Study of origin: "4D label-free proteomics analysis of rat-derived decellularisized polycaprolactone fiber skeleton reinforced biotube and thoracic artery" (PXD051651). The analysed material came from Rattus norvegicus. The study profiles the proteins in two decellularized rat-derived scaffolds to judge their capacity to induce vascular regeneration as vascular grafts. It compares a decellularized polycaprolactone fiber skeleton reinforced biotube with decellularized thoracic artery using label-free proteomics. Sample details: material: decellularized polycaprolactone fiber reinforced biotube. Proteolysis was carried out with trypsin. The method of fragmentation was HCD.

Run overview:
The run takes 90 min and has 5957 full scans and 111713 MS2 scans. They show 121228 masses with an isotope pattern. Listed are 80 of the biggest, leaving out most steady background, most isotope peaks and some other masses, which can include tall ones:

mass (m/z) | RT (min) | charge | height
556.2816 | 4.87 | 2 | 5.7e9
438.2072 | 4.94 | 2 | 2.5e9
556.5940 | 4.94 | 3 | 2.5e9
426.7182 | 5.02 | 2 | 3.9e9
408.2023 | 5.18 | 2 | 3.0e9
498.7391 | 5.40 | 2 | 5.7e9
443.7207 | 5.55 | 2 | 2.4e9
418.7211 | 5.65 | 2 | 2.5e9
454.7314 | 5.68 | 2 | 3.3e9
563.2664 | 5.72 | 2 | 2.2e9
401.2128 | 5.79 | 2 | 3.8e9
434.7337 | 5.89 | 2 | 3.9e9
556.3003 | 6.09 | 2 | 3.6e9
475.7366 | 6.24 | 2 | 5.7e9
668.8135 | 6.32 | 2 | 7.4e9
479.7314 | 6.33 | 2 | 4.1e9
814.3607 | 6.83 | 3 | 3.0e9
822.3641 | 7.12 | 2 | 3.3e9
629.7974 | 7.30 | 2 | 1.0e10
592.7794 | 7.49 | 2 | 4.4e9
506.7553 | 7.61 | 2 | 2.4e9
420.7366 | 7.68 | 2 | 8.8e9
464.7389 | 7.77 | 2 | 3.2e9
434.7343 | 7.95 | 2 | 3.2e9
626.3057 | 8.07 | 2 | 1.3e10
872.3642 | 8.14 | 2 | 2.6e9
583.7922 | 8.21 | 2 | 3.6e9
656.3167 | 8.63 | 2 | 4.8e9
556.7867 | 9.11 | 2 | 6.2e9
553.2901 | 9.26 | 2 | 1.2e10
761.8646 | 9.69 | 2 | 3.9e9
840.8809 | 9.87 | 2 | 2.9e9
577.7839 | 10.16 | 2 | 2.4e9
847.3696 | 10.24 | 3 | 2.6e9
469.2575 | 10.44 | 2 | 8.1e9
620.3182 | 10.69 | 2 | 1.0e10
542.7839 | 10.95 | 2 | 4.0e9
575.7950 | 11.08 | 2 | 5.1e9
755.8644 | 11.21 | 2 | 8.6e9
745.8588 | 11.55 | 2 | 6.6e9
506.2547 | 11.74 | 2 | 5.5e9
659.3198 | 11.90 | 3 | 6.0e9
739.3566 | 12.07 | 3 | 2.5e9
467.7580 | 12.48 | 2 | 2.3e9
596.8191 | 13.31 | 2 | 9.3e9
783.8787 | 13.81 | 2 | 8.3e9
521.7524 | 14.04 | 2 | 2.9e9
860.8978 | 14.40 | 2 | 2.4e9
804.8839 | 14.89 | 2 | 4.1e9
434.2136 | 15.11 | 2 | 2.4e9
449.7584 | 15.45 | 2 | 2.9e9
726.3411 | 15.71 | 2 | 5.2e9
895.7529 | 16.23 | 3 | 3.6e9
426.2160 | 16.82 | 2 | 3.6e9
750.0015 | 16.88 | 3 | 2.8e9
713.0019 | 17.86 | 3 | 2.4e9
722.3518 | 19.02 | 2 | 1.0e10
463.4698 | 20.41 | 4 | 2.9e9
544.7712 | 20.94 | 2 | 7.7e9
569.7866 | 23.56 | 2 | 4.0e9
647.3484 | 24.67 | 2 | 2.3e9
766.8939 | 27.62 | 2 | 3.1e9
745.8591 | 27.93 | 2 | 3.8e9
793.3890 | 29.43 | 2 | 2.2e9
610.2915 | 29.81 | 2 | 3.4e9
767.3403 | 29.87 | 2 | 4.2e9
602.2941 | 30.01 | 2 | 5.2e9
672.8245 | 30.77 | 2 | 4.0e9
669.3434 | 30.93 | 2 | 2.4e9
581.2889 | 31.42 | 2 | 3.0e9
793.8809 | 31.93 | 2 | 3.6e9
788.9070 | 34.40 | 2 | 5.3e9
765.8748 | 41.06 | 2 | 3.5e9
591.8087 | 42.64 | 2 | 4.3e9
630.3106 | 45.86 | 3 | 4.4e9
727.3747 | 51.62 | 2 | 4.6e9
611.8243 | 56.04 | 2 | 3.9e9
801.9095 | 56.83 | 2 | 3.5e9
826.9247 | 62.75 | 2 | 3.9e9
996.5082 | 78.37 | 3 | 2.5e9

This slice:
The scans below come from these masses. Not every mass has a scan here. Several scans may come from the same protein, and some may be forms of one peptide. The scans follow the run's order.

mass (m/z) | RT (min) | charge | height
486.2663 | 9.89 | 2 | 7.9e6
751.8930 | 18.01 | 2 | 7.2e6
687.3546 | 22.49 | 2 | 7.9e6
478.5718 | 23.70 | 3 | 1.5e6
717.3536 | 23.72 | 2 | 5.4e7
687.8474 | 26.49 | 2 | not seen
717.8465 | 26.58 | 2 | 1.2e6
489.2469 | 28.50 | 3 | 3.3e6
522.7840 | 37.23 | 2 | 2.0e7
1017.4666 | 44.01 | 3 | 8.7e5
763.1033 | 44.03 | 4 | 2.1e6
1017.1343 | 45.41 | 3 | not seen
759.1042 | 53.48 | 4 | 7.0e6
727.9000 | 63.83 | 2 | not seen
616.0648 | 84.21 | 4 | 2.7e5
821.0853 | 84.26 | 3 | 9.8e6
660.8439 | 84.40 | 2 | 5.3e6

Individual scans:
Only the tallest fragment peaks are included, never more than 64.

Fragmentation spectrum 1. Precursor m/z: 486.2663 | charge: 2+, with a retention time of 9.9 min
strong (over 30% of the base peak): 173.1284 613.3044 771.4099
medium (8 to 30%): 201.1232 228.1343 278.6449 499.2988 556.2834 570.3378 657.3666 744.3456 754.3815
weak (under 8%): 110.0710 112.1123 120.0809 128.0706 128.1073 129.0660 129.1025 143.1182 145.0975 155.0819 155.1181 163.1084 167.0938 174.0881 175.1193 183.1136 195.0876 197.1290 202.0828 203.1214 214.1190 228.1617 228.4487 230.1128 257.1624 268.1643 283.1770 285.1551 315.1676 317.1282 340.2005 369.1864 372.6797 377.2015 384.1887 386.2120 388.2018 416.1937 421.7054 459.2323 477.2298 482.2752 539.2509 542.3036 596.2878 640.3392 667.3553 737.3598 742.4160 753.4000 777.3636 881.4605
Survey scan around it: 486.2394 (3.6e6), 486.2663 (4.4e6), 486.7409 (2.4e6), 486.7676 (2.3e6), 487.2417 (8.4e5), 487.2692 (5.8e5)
Interpretation: TVNSALRPN
ID confidence: 99%
Source protein: Complement C1q subcomponent subunit B (C1qb, P31721)
Fragment annotation: 173.1284 a(2) | 771.4099 y(7) | 201.1232 b(2) | 754.3815 y(7)-NH3 | 657.3666 y(6) | 570.3378 y(5) | 499.2988 y(4) | 230.1128 y(2) | 386.2120 y(3) | 202.0828 int(NS) | 753.4000 y(7)-H2O | 377.2015 y(7)-H2O++ | 183.1136 b(2)-H2O | 742.4160 b(7) | 640.3392 y(6)-NH3 | 315.1676 b(3) | 214.1190 int(VN) | 384.1887 b(4)-H2O | 174.0881 int(NS-CO) | 369.1864 y(3)-NH3 | 482.2752 y(4)-NH3

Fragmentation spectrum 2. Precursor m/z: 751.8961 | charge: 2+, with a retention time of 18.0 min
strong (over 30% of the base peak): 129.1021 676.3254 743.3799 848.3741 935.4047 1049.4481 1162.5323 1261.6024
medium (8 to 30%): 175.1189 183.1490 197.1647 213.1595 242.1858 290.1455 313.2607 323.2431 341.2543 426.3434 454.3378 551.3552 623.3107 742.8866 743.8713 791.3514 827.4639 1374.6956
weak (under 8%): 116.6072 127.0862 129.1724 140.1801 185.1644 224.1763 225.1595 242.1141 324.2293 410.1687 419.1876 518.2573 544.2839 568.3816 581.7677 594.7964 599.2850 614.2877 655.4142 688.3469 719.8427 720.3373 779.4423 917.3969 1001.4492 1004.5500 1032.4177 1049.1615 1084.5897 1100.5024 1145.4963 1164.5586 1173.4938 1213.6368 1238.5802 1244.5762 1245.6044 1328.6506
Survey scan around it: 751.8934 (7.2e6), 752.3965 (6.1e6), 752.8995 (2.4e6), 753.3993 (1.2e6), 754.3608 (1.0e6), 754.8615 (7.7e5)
Interpretation: KLVINSGN[Deamidated]GTVEDR
ID confidence: 99%
Source protein: CD44 antigen (Cd44, P26051)
Fragment annotation: 1049.4481 y(10) | 1162.5323 y(11) | 1261.6024 y(12) | 935.4047 y(9) | 676.3254 y(6) | 743.3799 parent-NH3++ | 848.3741 y(8) | 341.2543 b(3) | 175.1189 y(1) | 454.3378 b(4) | 1374.6956 y(13) | 290.1455 y(2) | 742.8866 parent-H2O++ | 242.1858 b(2) | 827.4639 b(8) | 791.3514 y(7) | 426.3434 a(4) | 551.3552 b(5)-NH3 | 323.2431 b(3)-H2O | 213.1595 int(LV) | 313.2607 a(3) | 1032.4177 y(10)-NH3 | 185.1644 int(LV-CO) | 1213.6368 b(12) | 224.1763 b(2)-H2O | 324.2293 b(3)-NH3 | 655.4142 b(6) | 568.3816 b(5) | 225.1595 b(2)-NH3 | 917.3969 y(9)-H2O | 419.1876 y(3) | 518.2573 y(4) | 1145.4963 y(11)-NH3 | 1084.5897 b(11) | 1244.5762 y(12)-NH3 | 581.7677 y(11)++

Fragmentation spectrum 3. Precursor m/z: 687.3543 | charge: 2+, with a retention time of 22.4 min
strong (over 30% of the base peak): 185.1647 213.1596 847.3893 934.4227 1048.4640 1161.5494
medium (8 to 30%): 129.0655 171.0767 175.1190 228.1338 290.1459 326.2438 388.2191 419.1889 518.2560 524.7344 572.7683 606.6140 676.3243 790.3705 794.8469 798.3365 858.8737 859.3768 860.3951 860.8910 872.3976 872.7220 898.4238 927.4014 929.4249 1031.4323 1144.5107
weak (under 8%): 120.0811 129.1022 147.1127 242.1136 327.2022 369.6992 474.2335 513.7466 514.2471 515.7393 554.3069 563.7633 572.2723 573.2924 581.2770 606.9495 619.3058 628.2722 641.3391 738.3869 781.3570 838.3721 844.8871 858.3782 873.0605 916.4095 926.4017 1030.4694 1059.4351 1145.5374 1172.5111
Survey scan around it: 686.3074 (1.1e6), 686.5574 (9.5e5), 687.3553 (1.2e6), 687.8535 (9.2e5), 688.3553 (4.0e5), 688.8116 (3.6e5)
Against scan 2, the neutral mass is about 129.08 Da lighter. The peaks in common include that scan's y(1), y(2), y(3), y(4) and y(6).
Interpretation: LVINSGNGTVEDR
ID confidence: 99%
Source protein: CD44 antigen (Cd44, P26051)
Fragment annotation: 1048.4640 y(10) | 185.1647 a(2) | 213.1596 b(2) | 934.4227 y(9) | 1161.5494 y(11) | 847.3893 y(8) | 175.1190 y(1) | 676.3243 y(6) | 228.1338 int(IN) | 1031.4323 y(10)-NH3 | 572.7683 y(11)-NH3++ | 790.3705 y(7) | 290.1459 y(2) | 518.2560 y(4) | 524.7344 y(10)++ | 419.1889 y(3) | 326.2438 b(3) | 581.2770 y(11)++ | 572.2723 y(11)-H2O++ | 327.2022 int(VIN) | 619.3058 y(5) | 916.4095 y(9)-H2O

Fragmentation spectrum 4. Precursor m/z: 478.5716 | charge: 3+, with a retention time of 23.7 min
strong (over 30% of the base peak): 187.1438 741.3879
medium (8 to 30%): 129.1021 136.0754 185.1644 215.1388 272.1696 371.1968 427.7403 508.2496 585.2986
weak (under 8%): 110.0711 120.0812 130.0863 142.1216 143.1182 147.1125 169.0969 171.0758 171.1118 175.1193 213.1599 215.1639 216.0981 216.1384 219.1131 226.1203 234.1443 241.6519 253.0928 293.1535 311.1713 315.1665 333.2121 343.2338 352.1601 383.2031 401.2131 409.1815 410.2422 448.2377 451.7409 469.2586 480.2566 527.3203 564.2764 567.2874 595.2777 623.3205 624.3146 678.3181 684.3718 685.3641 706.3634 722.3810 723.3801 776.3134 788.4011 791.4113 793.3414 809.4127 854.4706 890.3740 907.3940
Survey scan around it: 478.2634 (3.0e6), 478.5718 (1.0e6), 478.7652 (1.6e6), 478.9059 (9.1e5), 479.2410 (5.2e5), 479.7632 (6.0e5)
Interpretation: VITNVNDNYEPR
ID confidence: 99%
Source protein: Complement C1q subcomponent subunit B (C1qb, P31721)
Fragment annotation: 272.1696 y(2) | 185.1644 a(2) | 136.0754 immonium Y | 564.2764 y(4) | 213.1599 b(2) | 401.2131 y(3) | 678.3181 y(5) | 175.1193 y(1) | 907.3940 y(7) | 776.3134 y(6)-NH3 | 793.3414 y(6) | 383.2031 y(3)-H2O | 890.3740 y(7)-NH3 | 410.2422 b(4)-H2O | 527.3203 b(5)

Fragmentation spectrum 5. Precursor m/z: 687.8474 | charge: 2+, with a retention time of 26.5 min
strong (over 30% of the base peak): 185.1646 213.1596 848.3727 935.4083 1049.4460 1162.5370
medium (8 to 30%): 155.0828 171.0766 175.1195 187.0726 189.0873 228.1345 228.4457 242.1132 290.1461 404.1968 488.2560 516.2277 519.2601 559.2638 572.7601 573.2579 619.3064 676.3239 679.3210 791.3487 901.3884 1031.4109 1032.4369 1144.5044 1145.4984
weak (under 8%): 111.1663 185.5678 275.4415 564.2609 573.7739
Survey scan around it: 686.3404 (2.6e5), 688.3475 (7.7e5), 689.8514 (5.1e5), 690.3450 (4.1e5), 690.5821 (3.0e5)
Compared with scan 3, the neutral mass is about 0.99 Da heavier. Recurring here: that scan's b(2), y(1), y(2), y(5) and y(6). Shifted by that mass: scan 3's y(7) to 791.3487, y(8) to 848.3727, y(9) to 935.4083, y(10) to 1049.4460, y(11) to 1162.5370.
Interpretation: LVINSGN[Deamidated]GTVEDR
ID confidence: 99%
Source protein: CD44 antigen (Cd44, P26051)
Fragment annotation: 1049.4460 y(10) | 213.1596 b(2) | 185.1646 a(2) | 1162.5370 y(11) | 935.4083 y(9) | 848.3727 y(8) | 676.3239 y(6) | 228.1345 int(IN) | 175.1195 y(1) | 791.3487 y(7) | 1145.4984 y(11)-NH3 | 1032.4369 y(10)-NH3 | 573.2579 y(11)-NH3++ | 1144.5044 y(11)-H2O | 290.1461 y(2) | 572.7601 y(11)-H2O++ | 516.2277 y(10)-H2O++ | 679.3210 parent-NH3++ | 619.3064 y(5)

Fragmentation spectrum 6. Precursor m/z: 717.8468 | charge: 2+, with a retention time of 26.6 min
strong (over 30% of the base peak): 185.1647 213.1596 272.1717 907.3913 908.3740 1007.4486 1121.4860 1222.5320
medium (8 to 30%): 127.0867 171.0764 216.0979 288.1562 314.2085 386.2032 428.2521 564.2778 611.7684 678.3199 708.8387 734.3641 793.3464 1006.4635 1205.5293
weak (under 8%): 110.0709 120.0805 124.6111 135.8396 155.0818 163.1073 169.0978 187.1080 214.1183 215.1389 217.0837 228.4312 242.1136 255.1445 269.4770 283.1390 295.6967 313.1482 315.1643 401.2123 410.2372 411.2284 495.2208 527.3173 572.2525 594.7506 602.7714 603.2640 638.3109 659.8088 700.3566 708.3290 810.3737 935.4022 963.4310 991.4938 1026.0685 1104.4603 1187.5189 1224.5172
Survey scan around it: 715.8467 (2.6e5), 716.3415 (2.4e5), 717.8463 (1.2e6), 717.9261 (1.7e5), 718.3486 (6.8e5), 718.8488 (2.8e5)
Relative to scan 4, this peptide measures about 0.99 Da heavier. The peaks in common include that scan's b(2), b(5), y(2), y(3), y(4), y(5) and y(6). Moved by the same mass: scan 4's y(7) to 908.3740.
Interpretation: VITNVN[Deamidated]DNYEPR
ID confidence: 99%
Source protein: Complement C1q subcomponent subunit B (C1qb, P31721)
Fragment annotation: 1222.5320 y(10) | 908.3740 y(7) | 185.1647 a(2) | 1121.4860 y(9) | 213.1596 b(2) | 272.1717 y(2) | 1007.4486 y(8) | 216.0979 int(TN) | 678.3199 y(5) | 611.7684 y(10)++ | 793.3464 y(6) | 708.8387 parent-H2O++ | 564.2778 y(4) | 428.2521 b(4) | 314.2085 b(3) | 401.2123 y(3) | 1104.4603 y(9)-NH3 | 410.2372 b(4)-H2O | 215.1389 int(IT) | 255.1445 y(2)-NH3 | 315.1643 int(TNV) | 214.1183 int(NV) | 527.3173 b(5) | 495.2208 y(8)-H2O++

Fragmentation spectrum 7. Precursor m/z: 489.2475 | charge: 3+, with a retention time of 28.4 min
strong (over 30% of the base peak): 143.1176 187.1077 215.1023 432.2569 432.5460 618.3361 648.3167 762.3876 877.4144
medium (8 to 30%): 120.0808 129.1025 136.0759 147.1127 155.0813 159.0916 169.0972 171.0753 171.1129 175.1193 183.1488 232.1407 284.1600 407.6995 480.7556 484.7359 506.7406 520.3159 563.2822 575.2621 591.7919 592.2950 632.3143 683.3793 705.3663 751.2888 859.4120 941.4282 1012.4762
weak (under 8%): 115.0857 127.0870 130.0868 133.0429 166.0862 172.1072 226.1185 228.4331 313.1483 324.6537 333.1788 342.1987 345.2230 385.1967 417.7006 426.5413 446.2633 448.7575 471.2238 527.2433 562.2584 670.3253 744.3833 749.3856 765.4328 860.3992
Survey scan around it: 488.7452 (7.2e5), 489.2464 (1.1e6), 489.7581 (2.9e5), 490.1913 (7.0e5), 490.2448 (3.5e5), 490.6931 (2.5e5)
Interpretation: GLP[Oxidation]GLAGDHGELGEK
ID confidence: 90%
Source protein: Complement C1q subcomponent subunit B (C1qb, P31721)
Fragment annotation: 432.5460 y(13)+++ | 143.1176 a(2) | 648.3167 y(13)++ | 129.1025 y(1)-H2O | 506.7406 y(10)++ | 171.1129 b(2) | 147.1127 y(1) | 284.1600 b(3) | 591.7919 y(12)++ | 941.4282 y(9) | 1012.4762 y(10) | 563.2822 y(11)++ | 632.3143 y(6) | 385.1967 y(7)++ | 446.2633 y(4) | 471.2238 y(9)++ | 130.0868 y(1)-NH3 | 527.2433 int(P[Oxidation]GLAGD) | 333.1788 y(3)

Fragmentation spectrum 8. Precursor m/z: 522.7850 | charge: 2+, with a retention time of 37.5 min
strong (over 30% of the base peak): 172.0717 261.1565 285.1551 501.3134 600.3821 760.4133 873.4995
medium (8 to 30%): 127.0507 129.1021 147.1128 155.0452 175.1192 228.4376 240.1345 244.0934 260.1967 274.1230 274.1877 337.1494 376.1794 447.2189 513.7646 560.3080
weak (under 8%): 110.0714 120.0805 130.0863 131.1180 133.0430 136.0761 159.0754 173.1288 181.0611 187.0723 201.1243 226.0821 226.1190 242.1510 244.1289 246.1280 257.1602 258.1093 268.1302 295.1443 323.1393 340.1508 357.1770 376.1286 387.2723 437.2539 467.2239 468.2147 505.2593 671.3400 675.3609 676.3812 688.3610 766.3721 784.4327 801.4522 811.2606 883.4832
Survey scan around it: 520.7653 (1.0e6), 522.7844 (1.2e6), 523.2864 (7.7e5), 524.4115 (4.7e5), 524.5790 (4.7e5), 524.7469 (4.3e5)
Interpretation: GNLC[Carbamidomethyl]VNIVR
ID confidence: 99%
Source protein: Complement C1q subcomponent subunit B (C1qb, P31721)
Fragment annotation: 760.4133 y(6) | 600.3821 y(5) | 172.0717 b(2) | 501.3134 y(4) | 873.4995 y(7) | 285.1551 b(3) | 175.1192 y(1) | 155.0452 b(2)-NH3 | 274.1877 y(2) | 274.1230 int(LC[Carbamidomethyl]) | 268.1302 b(3)-NH3 | 257.1602 a(3) | 437.2539 y(7)++ | 133.0430 immonium C(cam) | 387.2723 y(3) | 246.1280 int(LC[Carbamidomethyl]-CO)

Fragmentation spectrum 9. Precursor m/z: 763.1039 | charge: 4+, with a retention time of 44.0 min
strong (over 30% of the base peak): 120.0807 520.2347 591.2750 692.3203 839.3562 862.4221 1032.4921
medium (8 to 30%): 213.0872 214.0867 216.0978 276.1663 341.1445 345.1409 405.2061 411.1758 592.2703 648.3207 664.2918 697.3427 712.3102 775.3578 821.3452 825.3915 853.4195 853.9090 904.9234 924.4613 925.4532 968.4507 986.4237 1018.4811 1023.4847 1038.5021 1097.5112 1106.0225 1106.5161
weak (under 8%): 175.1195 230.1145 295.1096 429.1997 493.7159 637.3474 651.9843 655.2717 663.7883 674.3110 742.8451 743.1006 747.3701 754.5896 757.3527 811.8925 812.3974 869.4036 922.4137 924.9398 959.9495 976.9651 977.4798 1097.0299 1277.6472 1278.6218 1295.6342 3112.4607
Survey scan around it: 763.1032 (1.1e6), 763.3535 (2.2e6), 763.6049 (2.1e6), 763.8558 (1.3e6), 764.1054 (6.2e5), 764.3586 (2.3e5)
Interpretation: SQEMVHLVNKEPTETPDQFM[Oxidation]TADETR
ID confidence: 99%
Source protein: CD44 antigen (Cd44, P26051)
Fragment annotation: 692.3203 y(6) | 120.0807 immonium F | 591.2750 y(5) | 839.3562 y(7) | 520.2347 y(4) | 1032.4921 b(18)++ | 862.4221 b(15)++ | 968.4507 b(17)++ | 775.3578 y(7)-CH4SO | 216.0978 b(2) | 1106.5161 b(19)++ iso1 | 276.1663 y(2) | 341.1445 int(PDQ) | 853.9090 b(15)-NH3++ | 924.4613 b(8) | 405.2061 y(3) | 825.3915 b(7) | 648.3207 b(11)++ | 821.3452 y(7)-H2O | 1023.4847 b(18)-H2O++ | 411.1758 y(7)-H2O++ | 853.4195 b(15)-H2O++ | 986.4237 y(8) | 345.1409 b(3) | 1106.0225 b(19)++ | 712.3102 b(6) | 1097.5112 b(19)-NH3++ | 1038.5021 b(9) | 213.0872 int(PD) | 664.2918 y(11)++ iso1 | 493.7159 y(8)++ | 175.1195 y(1) | 674.3110 y(6)-H2O | 1295.6342 b(11) | 959.9495 b(17)-NH3++ | 429.1997 int(PTET) | 812.3974 b(14)++ iso1 | 747.3701 b(13)++ | 663.7883 y(11)++ | 655.2717 y(11)-NH3++ | 1278.6218 b(11)-NH3 | 811.8925 b(14)++ | 1097.0299 b(19)-H2O++ | 295.1096 int(FM[Oxidation]) | 1277.6472 b(11)-H2O

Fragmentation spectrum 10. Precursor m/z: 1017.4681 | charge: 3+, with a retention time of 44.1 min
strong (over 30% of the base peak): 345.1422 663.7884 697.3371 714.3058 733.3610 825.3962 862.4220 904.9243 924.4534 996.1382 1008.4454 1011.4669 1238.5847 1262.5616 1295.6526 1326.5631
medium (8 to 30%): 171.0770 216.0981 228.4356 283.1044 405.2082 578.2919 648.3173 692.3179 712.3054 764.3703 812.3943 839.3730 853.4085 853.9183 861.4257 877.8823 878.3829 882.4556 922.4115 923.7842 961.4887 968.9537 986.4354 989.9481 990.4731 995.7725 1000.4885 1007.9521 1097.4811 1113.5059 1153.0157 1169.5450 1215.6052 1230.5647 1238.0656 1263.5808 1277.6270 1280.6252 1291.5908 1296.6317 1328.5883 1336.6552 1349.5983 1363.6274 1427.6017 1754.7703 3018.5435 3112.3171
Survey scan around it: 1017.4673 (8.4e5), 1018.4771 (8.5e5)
Interpretation: SQEMVHLVNKEPTETPDQFM[Oxidation]TADETR picked at isotope +1
ID confidence: 98%
Source protein: CD44 antigen (Cd44, P26051)
Fragment annotation: 714.3058 y(12)++ | 1011.4669 parent-NH3+++ | 1326.5631 y(11) | 924.4534 b(8) | 862.4220 b(15)++ | 663.7884 y(11)++ | 825.3962 b(7) | 345.1422 b(3) | 1262.5616 y(11)-CH4SO | 1295.6526 b(11) | 712.3054 b(6) | 1277.6270 b(11)-H2O | 878.3829 y(15)++ iso1 | 853.9183 b(15)-NH3++ | 216.0981 b(2) | 1427.6017 y(12) | 986.4354 y(8) | 839.3730 y(7) | 1238.0656 y(21)++ | 877.8823 y(15)++ | 1754.7703 y(15) | 692.3179 y(6) | 648.3173 b(11)++ | 1169.5450 y(20)++ | 405.2082 y(3) | 853.4085 b(15)-H2O++

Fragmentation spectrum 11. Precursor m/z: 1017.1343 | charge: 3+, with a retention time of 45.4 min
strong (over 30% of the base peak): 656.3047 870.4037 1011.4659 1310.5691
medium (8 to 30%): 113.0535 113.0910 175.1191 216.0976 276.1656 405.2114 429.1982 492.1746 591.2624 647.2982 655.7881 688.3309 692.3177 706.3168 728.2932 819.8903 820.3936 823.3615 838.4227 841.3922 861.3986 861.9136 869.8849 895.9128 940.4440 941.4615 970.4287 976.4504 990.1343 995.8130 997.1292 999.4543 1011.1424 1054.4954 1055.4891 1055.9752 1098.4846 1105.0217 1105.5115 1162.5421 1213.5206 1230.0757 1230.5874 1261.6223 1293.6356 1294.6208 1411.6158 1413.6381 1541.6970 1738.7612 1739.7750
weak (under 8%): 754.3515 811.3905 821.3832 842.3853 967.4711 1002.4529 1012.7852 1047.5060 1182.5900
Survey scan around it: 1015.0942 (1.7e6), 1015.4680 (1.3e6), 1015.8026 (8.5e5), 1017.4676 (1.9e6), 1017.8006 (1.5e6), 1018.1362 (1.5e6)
The same neutral mass as scan 9, at another charge. A modification may sit on another residue here, which would move the fragments between the two sites. Recurring here: that scan's b(2), y(1), y(2), y(3), y(5) and y(6).
Interpretation: SQEM[Oxidation]VHLVNKEPTETPDQFMTADETR
ID confidence: 99%
Source protein: CD44 antigen (Cd44, P26051)
Fragment annotation: 1310.5691 y(11) | 870.4037 b(15)++ | 1011.4659 parent-NH3+++ | 869.8849 y(15)++ | 1739.7750 y(15) iso1 | 861.9136 b(15)-NH3++ | 1230.5874 b(21)++ iso1 | 655.7881 y(11)++ | 970.4287 y(8) | 823.3615 y(7) | 1411.6158 y(12) | 1098.4846 y(9) | 861.3986 b(15)-H2O++ | 940.4440 b(8) | 1293.6356 b(11)-H2O | 1738.7612 y(15) | 1230.0757 b(21)++ | 692.3177 y(6) | 1294.6208 b(11)-NH3 | 1105.5115 b(19)-NH3++ | 1055.4891 y(18)++ | 820.3936 b(14)++ iso1 | 276.1656 y(2) | 728.2932 b(6) | 216.0976 b(2) | 405.2114 y(3) | 429.1982 int(PTET) | 976.4504 b(17)++ | 591.2624 y(5) | 706.3168 y(12)++ | 841.3922 b(7) | 1054.4954 b(9) | 1105.0217 y(19)++ | 819.8903 b(14)++ | 1011.1424 parent-H2O+++ | 1213.5206 y(10) | 175.1191 y(1) | 492.1746 b(4) | 1182.5900 b(10) | 811.3905 b(14)-NH3++

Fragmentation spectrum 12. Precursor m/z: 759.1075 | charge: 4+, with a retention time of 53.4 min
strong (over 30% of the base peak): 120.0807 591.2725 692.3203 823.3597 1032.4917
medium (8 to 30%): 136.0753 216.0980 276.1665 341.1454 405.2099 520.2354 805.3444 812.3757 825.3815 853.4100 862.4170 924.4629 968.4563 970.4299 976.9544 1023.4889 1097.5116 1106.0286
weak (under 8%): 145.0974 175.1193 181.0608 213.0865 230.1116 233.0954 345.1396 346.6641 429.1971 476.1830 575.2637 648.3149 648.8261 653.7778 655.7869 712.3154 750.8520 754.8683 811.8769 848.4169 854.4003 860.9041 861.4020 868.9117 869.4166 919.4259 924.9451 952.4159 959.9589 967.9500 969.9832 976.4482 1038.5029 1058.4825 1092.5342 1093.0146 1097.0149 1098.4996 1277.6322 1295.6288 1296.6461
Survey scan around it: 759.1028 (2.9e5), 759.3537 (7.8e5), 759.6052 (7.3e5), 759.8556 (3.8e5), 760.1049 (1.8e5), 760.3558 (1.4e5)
Compared with scan 11, this peptide measures about 15.98 Da lighter. Shared peaks include that scan's y(2), y(3), y(5), y(6), y(7), y(8), y(9) and y(11)++. Shifted by that mass, divided by the ion's charge: that scan's b(4) to 476.1830, b(6) to 712.3154, b(8) to 924.4629, b(9) to 1038.5029, b(15)++ to 862.4170.
Interpretation: SQEMVHLVNKEPTETPDQFMTADETR
ID confidence: 90%
Source protein: CD44 antigen (Cd44, P26051)
Fragment annotation: 692.3203 y(6) | 120.0807 immonium F | 823.3597 y(7) | 591.2725 y(5) | 1032.4917 b(18)++ | 520.2354 y(4) | 862.4170 b(15)++ | 970.4299 y(8) | 968.4563 b(17)++ | 216.0980 b(2) | 1106.0286 b(19)++ | 825.3815 b(7) | 341.1454 int(PDQ) | 276.1665 y(2) | 405.2099 y(3) | 924.4629 b(8) | 1023.4889 b(18)-H2O++ | 805.3444 y(7)-H2O | 853.4100 y(22)+++ | 1097.5116 b(19)-NH3++ | 213.0865 int(PD) | 952.4159 y(8)-H2O | 648.3149 b(11)++ | 345.1396 b(3) | 1098.4996 y(9) | 712.3154 b(6) | 429.1971 int(PTET) | 655.7869 y(11)++ | 1277.6322 b(11)-H2O | 476.1830 b(4) | 1295.6288 b(11) | 175.1193 y(1) | 959.9589 b(17)-NH3++ | 1097.0149 b(19)-H2O++ | 1038.5029 b(9) | 233.0954 int(MT) | 346.6641 y(6)++

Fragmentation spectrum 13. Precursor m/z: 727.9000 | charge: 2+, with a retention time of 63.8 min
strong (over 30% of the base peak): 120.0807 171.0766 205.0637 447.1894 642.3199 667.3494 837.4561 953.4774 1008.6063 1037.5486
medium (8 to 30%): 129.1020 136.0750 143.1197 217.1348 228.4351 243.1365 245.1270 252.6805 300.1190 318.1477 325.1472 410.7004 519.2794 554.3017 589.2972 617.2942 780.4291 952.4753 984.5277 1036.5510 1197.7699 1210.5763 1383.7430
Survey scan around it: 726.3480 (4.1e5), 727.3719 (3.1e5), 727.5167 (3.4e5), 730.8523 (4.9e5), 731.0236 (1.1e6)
Interpretation: unassigned

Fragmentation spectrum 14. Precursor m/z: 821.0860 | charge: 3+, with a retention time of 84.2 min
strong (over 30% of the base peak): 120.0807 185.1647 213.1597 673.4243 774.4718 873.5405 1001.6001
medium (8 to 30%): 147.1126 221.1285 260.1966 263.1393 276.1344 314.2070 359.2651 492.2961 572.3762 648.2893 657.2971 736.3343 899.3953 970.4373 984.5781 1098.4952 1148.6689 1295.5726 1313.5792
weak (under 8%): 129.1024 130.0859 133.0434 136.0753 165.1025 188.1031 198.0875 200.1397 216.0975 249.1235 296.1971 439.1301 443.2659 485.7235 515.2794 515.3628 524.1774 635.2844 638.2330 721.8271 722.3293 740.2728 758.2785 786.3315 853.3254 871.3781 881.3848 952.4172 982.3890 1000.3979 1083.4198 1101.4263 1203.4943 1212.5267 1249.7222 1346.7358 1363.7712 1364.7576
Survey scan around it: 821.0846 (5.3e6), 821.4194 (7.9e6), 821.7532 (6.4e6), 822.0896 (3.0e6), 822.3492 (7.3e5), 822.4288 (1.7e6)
Interpretation: VLTFC[Carbamidomethyl]DYAQNTFQVTTGGVVLK
ID confidence: 99%
Source protein: Complement C1q subcomponent subunit B (C1qb, P31721)
Fragment annotation: 774.4718 y(8) | 873.5405 y(9) | 120.0807 immonium F | 1001.6001 y(10) | 185.1647 a(2) | 213.1597 b(2) | 673.4243 y(7) | 572.3762 y(6) | 1148.6689 y(11) | 276.1344 int(FQ) | 984.5781 y(10)-NH3 | 1098.4952 b(9) | 314.2070 b(3) | 221.1285 int(TF-CO) | 260.1966 y(2) | 970.4373 b(8) | 147.1126 y(1) | 359.2651 y(3) | 899.3953 b(7) | 1295.5726 b(11)-H2O | 1313.5792 b(11) | 736.3343 b(6) | 492.2961 y(10)-H2O++ | 198.0875 int(NT-H2O) | 952.4172 b(8)-H2O | 881.3848 b(7)-H2O | 136.0753 immonium Y | 296.1971 b(3)-H2O | 216.0975 int(NT) | 1212.5267 b(10) | 1249.7222 y(12) | 443.2659 b(4)-H2O | 249.1235 int(TF) | 130.0859 y(1)-NH3 | 524.1774 int(TFC[Carbamidomethyl]D) | 133.0434 immonium C(cam) | 129.1024 y(1)-H2O | 1346.7358 y(13)-NH3 | 439.1301 int(C[Carbamidomethyl]DY) | 188.1031 int(NT-CO)

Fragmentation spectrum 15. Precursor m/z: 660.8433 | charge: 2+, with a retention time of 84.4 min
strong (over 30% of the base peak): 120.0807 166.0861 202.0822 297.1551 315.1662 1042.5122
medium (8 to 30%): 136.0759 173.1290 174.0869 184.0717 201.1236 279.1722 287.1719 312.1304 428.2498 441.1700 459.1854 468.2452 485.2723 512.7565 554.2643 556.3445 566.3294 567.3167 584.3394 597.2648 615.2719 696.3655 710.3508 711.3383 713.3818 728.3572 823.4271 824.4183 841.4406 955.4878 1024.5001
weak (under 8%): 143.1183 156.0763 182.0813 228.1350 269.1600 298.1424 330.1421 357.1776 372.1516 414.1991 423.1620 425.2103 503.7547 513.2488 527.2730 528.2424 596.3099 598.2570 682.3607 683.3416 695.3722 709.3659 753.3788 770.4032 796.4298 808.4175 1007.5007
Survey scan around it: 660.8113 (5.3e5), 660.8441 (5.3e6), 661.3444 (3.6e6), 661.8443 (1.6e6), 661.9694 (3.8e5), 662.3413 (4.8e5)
Interpretation: NSLLGVEGANSIF
ID confidence: 99%
Source protein: Complement C1q subcomponent subunit B (C1qb, P31721)
Fragment annotation: 315.1662 b(3) | 166.0861 y(1) | 120.0807 immonium F | 202.0822 b(2) | 1042.5122 b(11) | 297.1551 b(3)-H2O | 841.4406 b(9) | 287.1719 a(3) | 1024.5001 b(11)-H2O | 584.3394 b(6) | 428.2498 b(4) | 173.1290 int(SL-CO) | 174.0869 a(2) | 201.1236 int(SL) | 279.1722 y(2) | 485.2723 b(5) | 823.4271 b(9)-H2O | 184.0717 b(2)-H2O | 566.3294 b(6)-H2O | 824.4183 b(9)-NH3 | 713.3818 b(7) | 468.2452 b(5)-NH3 | 556.3445 a(6) | 567.3167 b(6)-NH3 | 955.4878 b(10) | 770.4032 b(8) | 298.1424 b(3)-NH3 | 372.1516 int(EGAN) | 695.3722 b(7)-H2O | 357.1776 int(VEGA) | 330.1421 int(GANS) | 753.3788 b(8)-NH3

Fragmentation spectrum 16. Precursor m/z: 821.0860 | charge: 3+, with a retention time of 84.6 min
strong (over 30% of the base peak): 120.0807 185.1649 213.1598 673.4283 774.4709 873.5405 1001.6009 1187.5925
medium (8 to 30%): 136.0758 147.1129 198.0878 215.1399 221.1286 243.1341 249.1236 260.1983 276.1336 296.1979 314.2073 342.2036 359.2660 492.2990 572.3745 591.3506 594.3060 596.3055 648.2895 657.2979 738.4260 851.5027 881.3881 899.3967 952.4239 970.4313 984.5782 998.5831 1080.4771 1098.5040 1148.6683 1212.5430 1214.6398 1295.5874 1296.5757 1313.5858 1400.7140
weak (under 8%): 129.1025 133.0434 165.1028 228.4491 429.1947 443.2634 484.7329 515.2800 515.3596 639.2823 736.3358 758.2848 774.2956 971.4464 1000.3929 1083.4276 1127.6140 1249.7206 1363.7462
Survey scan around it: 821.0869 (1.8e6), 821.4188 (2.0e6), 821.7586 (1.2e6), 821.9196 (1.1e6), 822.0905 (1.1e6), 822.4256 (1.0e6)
The same precursor as scan 14 and at about the same time. The peaks in common include scan 14's y(3), y(6), y(7), y(8), y(9), y(10), y(11) and y(12).
Interpretation: VLTFC[Carbamidomethyl]DYAQNTFQVTTGGVVLK
ID confidence: 99%
Source protein: Complement C1q subcomponent subunit B (C1qb, P31721)
Fragment annotation: 774.4709 y(8) | 120.0807 immonium F | 873.5405 y(9) | 1001.6009 y(10) | 185.1649 a(2) | 213.1598 b(2) | 673.4283 y(7) | 572.3745 y(6) | 1148.6683 y(11) | 984.5782 y(10)-NH3 | 215.1399 int(LT) | 276.1336 int(FQ) | 314.2073 b(3) | 147.1129 y(1) | 260.1983 y(2) | 221.1286 int(TF-CO) | 136.0758 immonium Y | 1098.5040 b(9) | 970.4313 b(8) | 1296.5757 b(11)-NH3 | 359.2660 y(3) | 899.3967 b(7) | 1295.5874 b(11)-H2O | 952.4239 b(8)-H2O | 1212.5430 b(10) | 296.1979 b(3)-H2O | 492.2990 y(10)-H2O++ | 1313.5858 b(11) | 249.1236 int(TF) | 1080.4771 b(9)-H2O | 881.3881 b(7)-H2O | 736.3358 b(6) | 515.3596 y(5) | 129.1025 y(1)-H2O | 133.0434 immonium C(cam) | 443.2634 b(4)-H2O | 1363.7462 y(13) | 1249.7206 y(12)

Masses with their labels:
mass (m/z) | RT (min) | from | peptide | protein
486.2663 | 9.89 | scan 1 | TVNSALRPN | C1qb
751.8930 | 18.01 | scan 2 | KLVINSGN[Deamidated]GTVEDR | Cd44
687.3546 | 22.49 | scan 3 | LVINSGNGTVEDR | Cd44
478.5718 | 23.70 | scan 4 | VITNVNDNYEPR | C1qb
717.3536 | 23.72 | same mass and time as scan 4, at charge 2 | VITNVNDNYEPR | C1qb
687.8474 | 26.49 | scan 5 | LVINSGN[Deamidated]GTVEDR | Cd44
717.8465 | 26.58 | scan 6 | VITNVN[Deamidated]DNYEPR | C1qb
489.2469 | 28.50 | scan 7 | GLP[Oxidation]GLAGDHGELGEK | C1qb
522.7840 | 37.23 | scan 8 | GNLC[Carbamidomethyl]VNIVR | C1qb
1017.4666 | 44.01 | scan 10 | SQEMVHLVNKEPTETPDQFM[Oxidation]TADETR picked at isotope +1 | Cd44
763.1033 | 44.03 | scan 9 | SQEMVHLVNKEPTETPDQFM[Oxidation]TADETR | Cd44
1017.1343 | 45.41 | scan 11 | SQEM[Oxidation]VHLVNKEPTETPDQFMTADETR | Cd44
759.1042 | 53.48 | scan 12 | SQEMVHLVNKEPTETPDQFMTADETR | Cd44
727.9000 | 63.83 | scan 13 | unassigned | -
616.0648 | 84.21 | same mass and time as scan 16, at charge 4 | VLTFC[Carbamidomethyl]DYAQNTFQVTTGGVVLK | C1qb
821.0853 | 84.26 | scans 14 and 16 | VLTFC[Carbamidomethyl]DYAQNTFQVTTGGVVLK | C1qb
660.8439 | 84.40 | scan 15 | NSLLGVEGANSIF | C1qb

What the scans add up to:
- Scans 1, 4, 6, 7, 8, 14, 15 and 16: 6 peptides of Complement C1q subcomponent subunit B (C1qb, P31721). These scans cover residues 61-75, 127-135, 143-154, 176-184, 194-215 and 230-242 of its 253 residues.
- Scans 2, 3, 5, 9, 10, 11 and 12: 3 peptides of CD44 antigen (Cd44, P26051). These scans cover residues 442-455 and 467-492 of its 503 residues.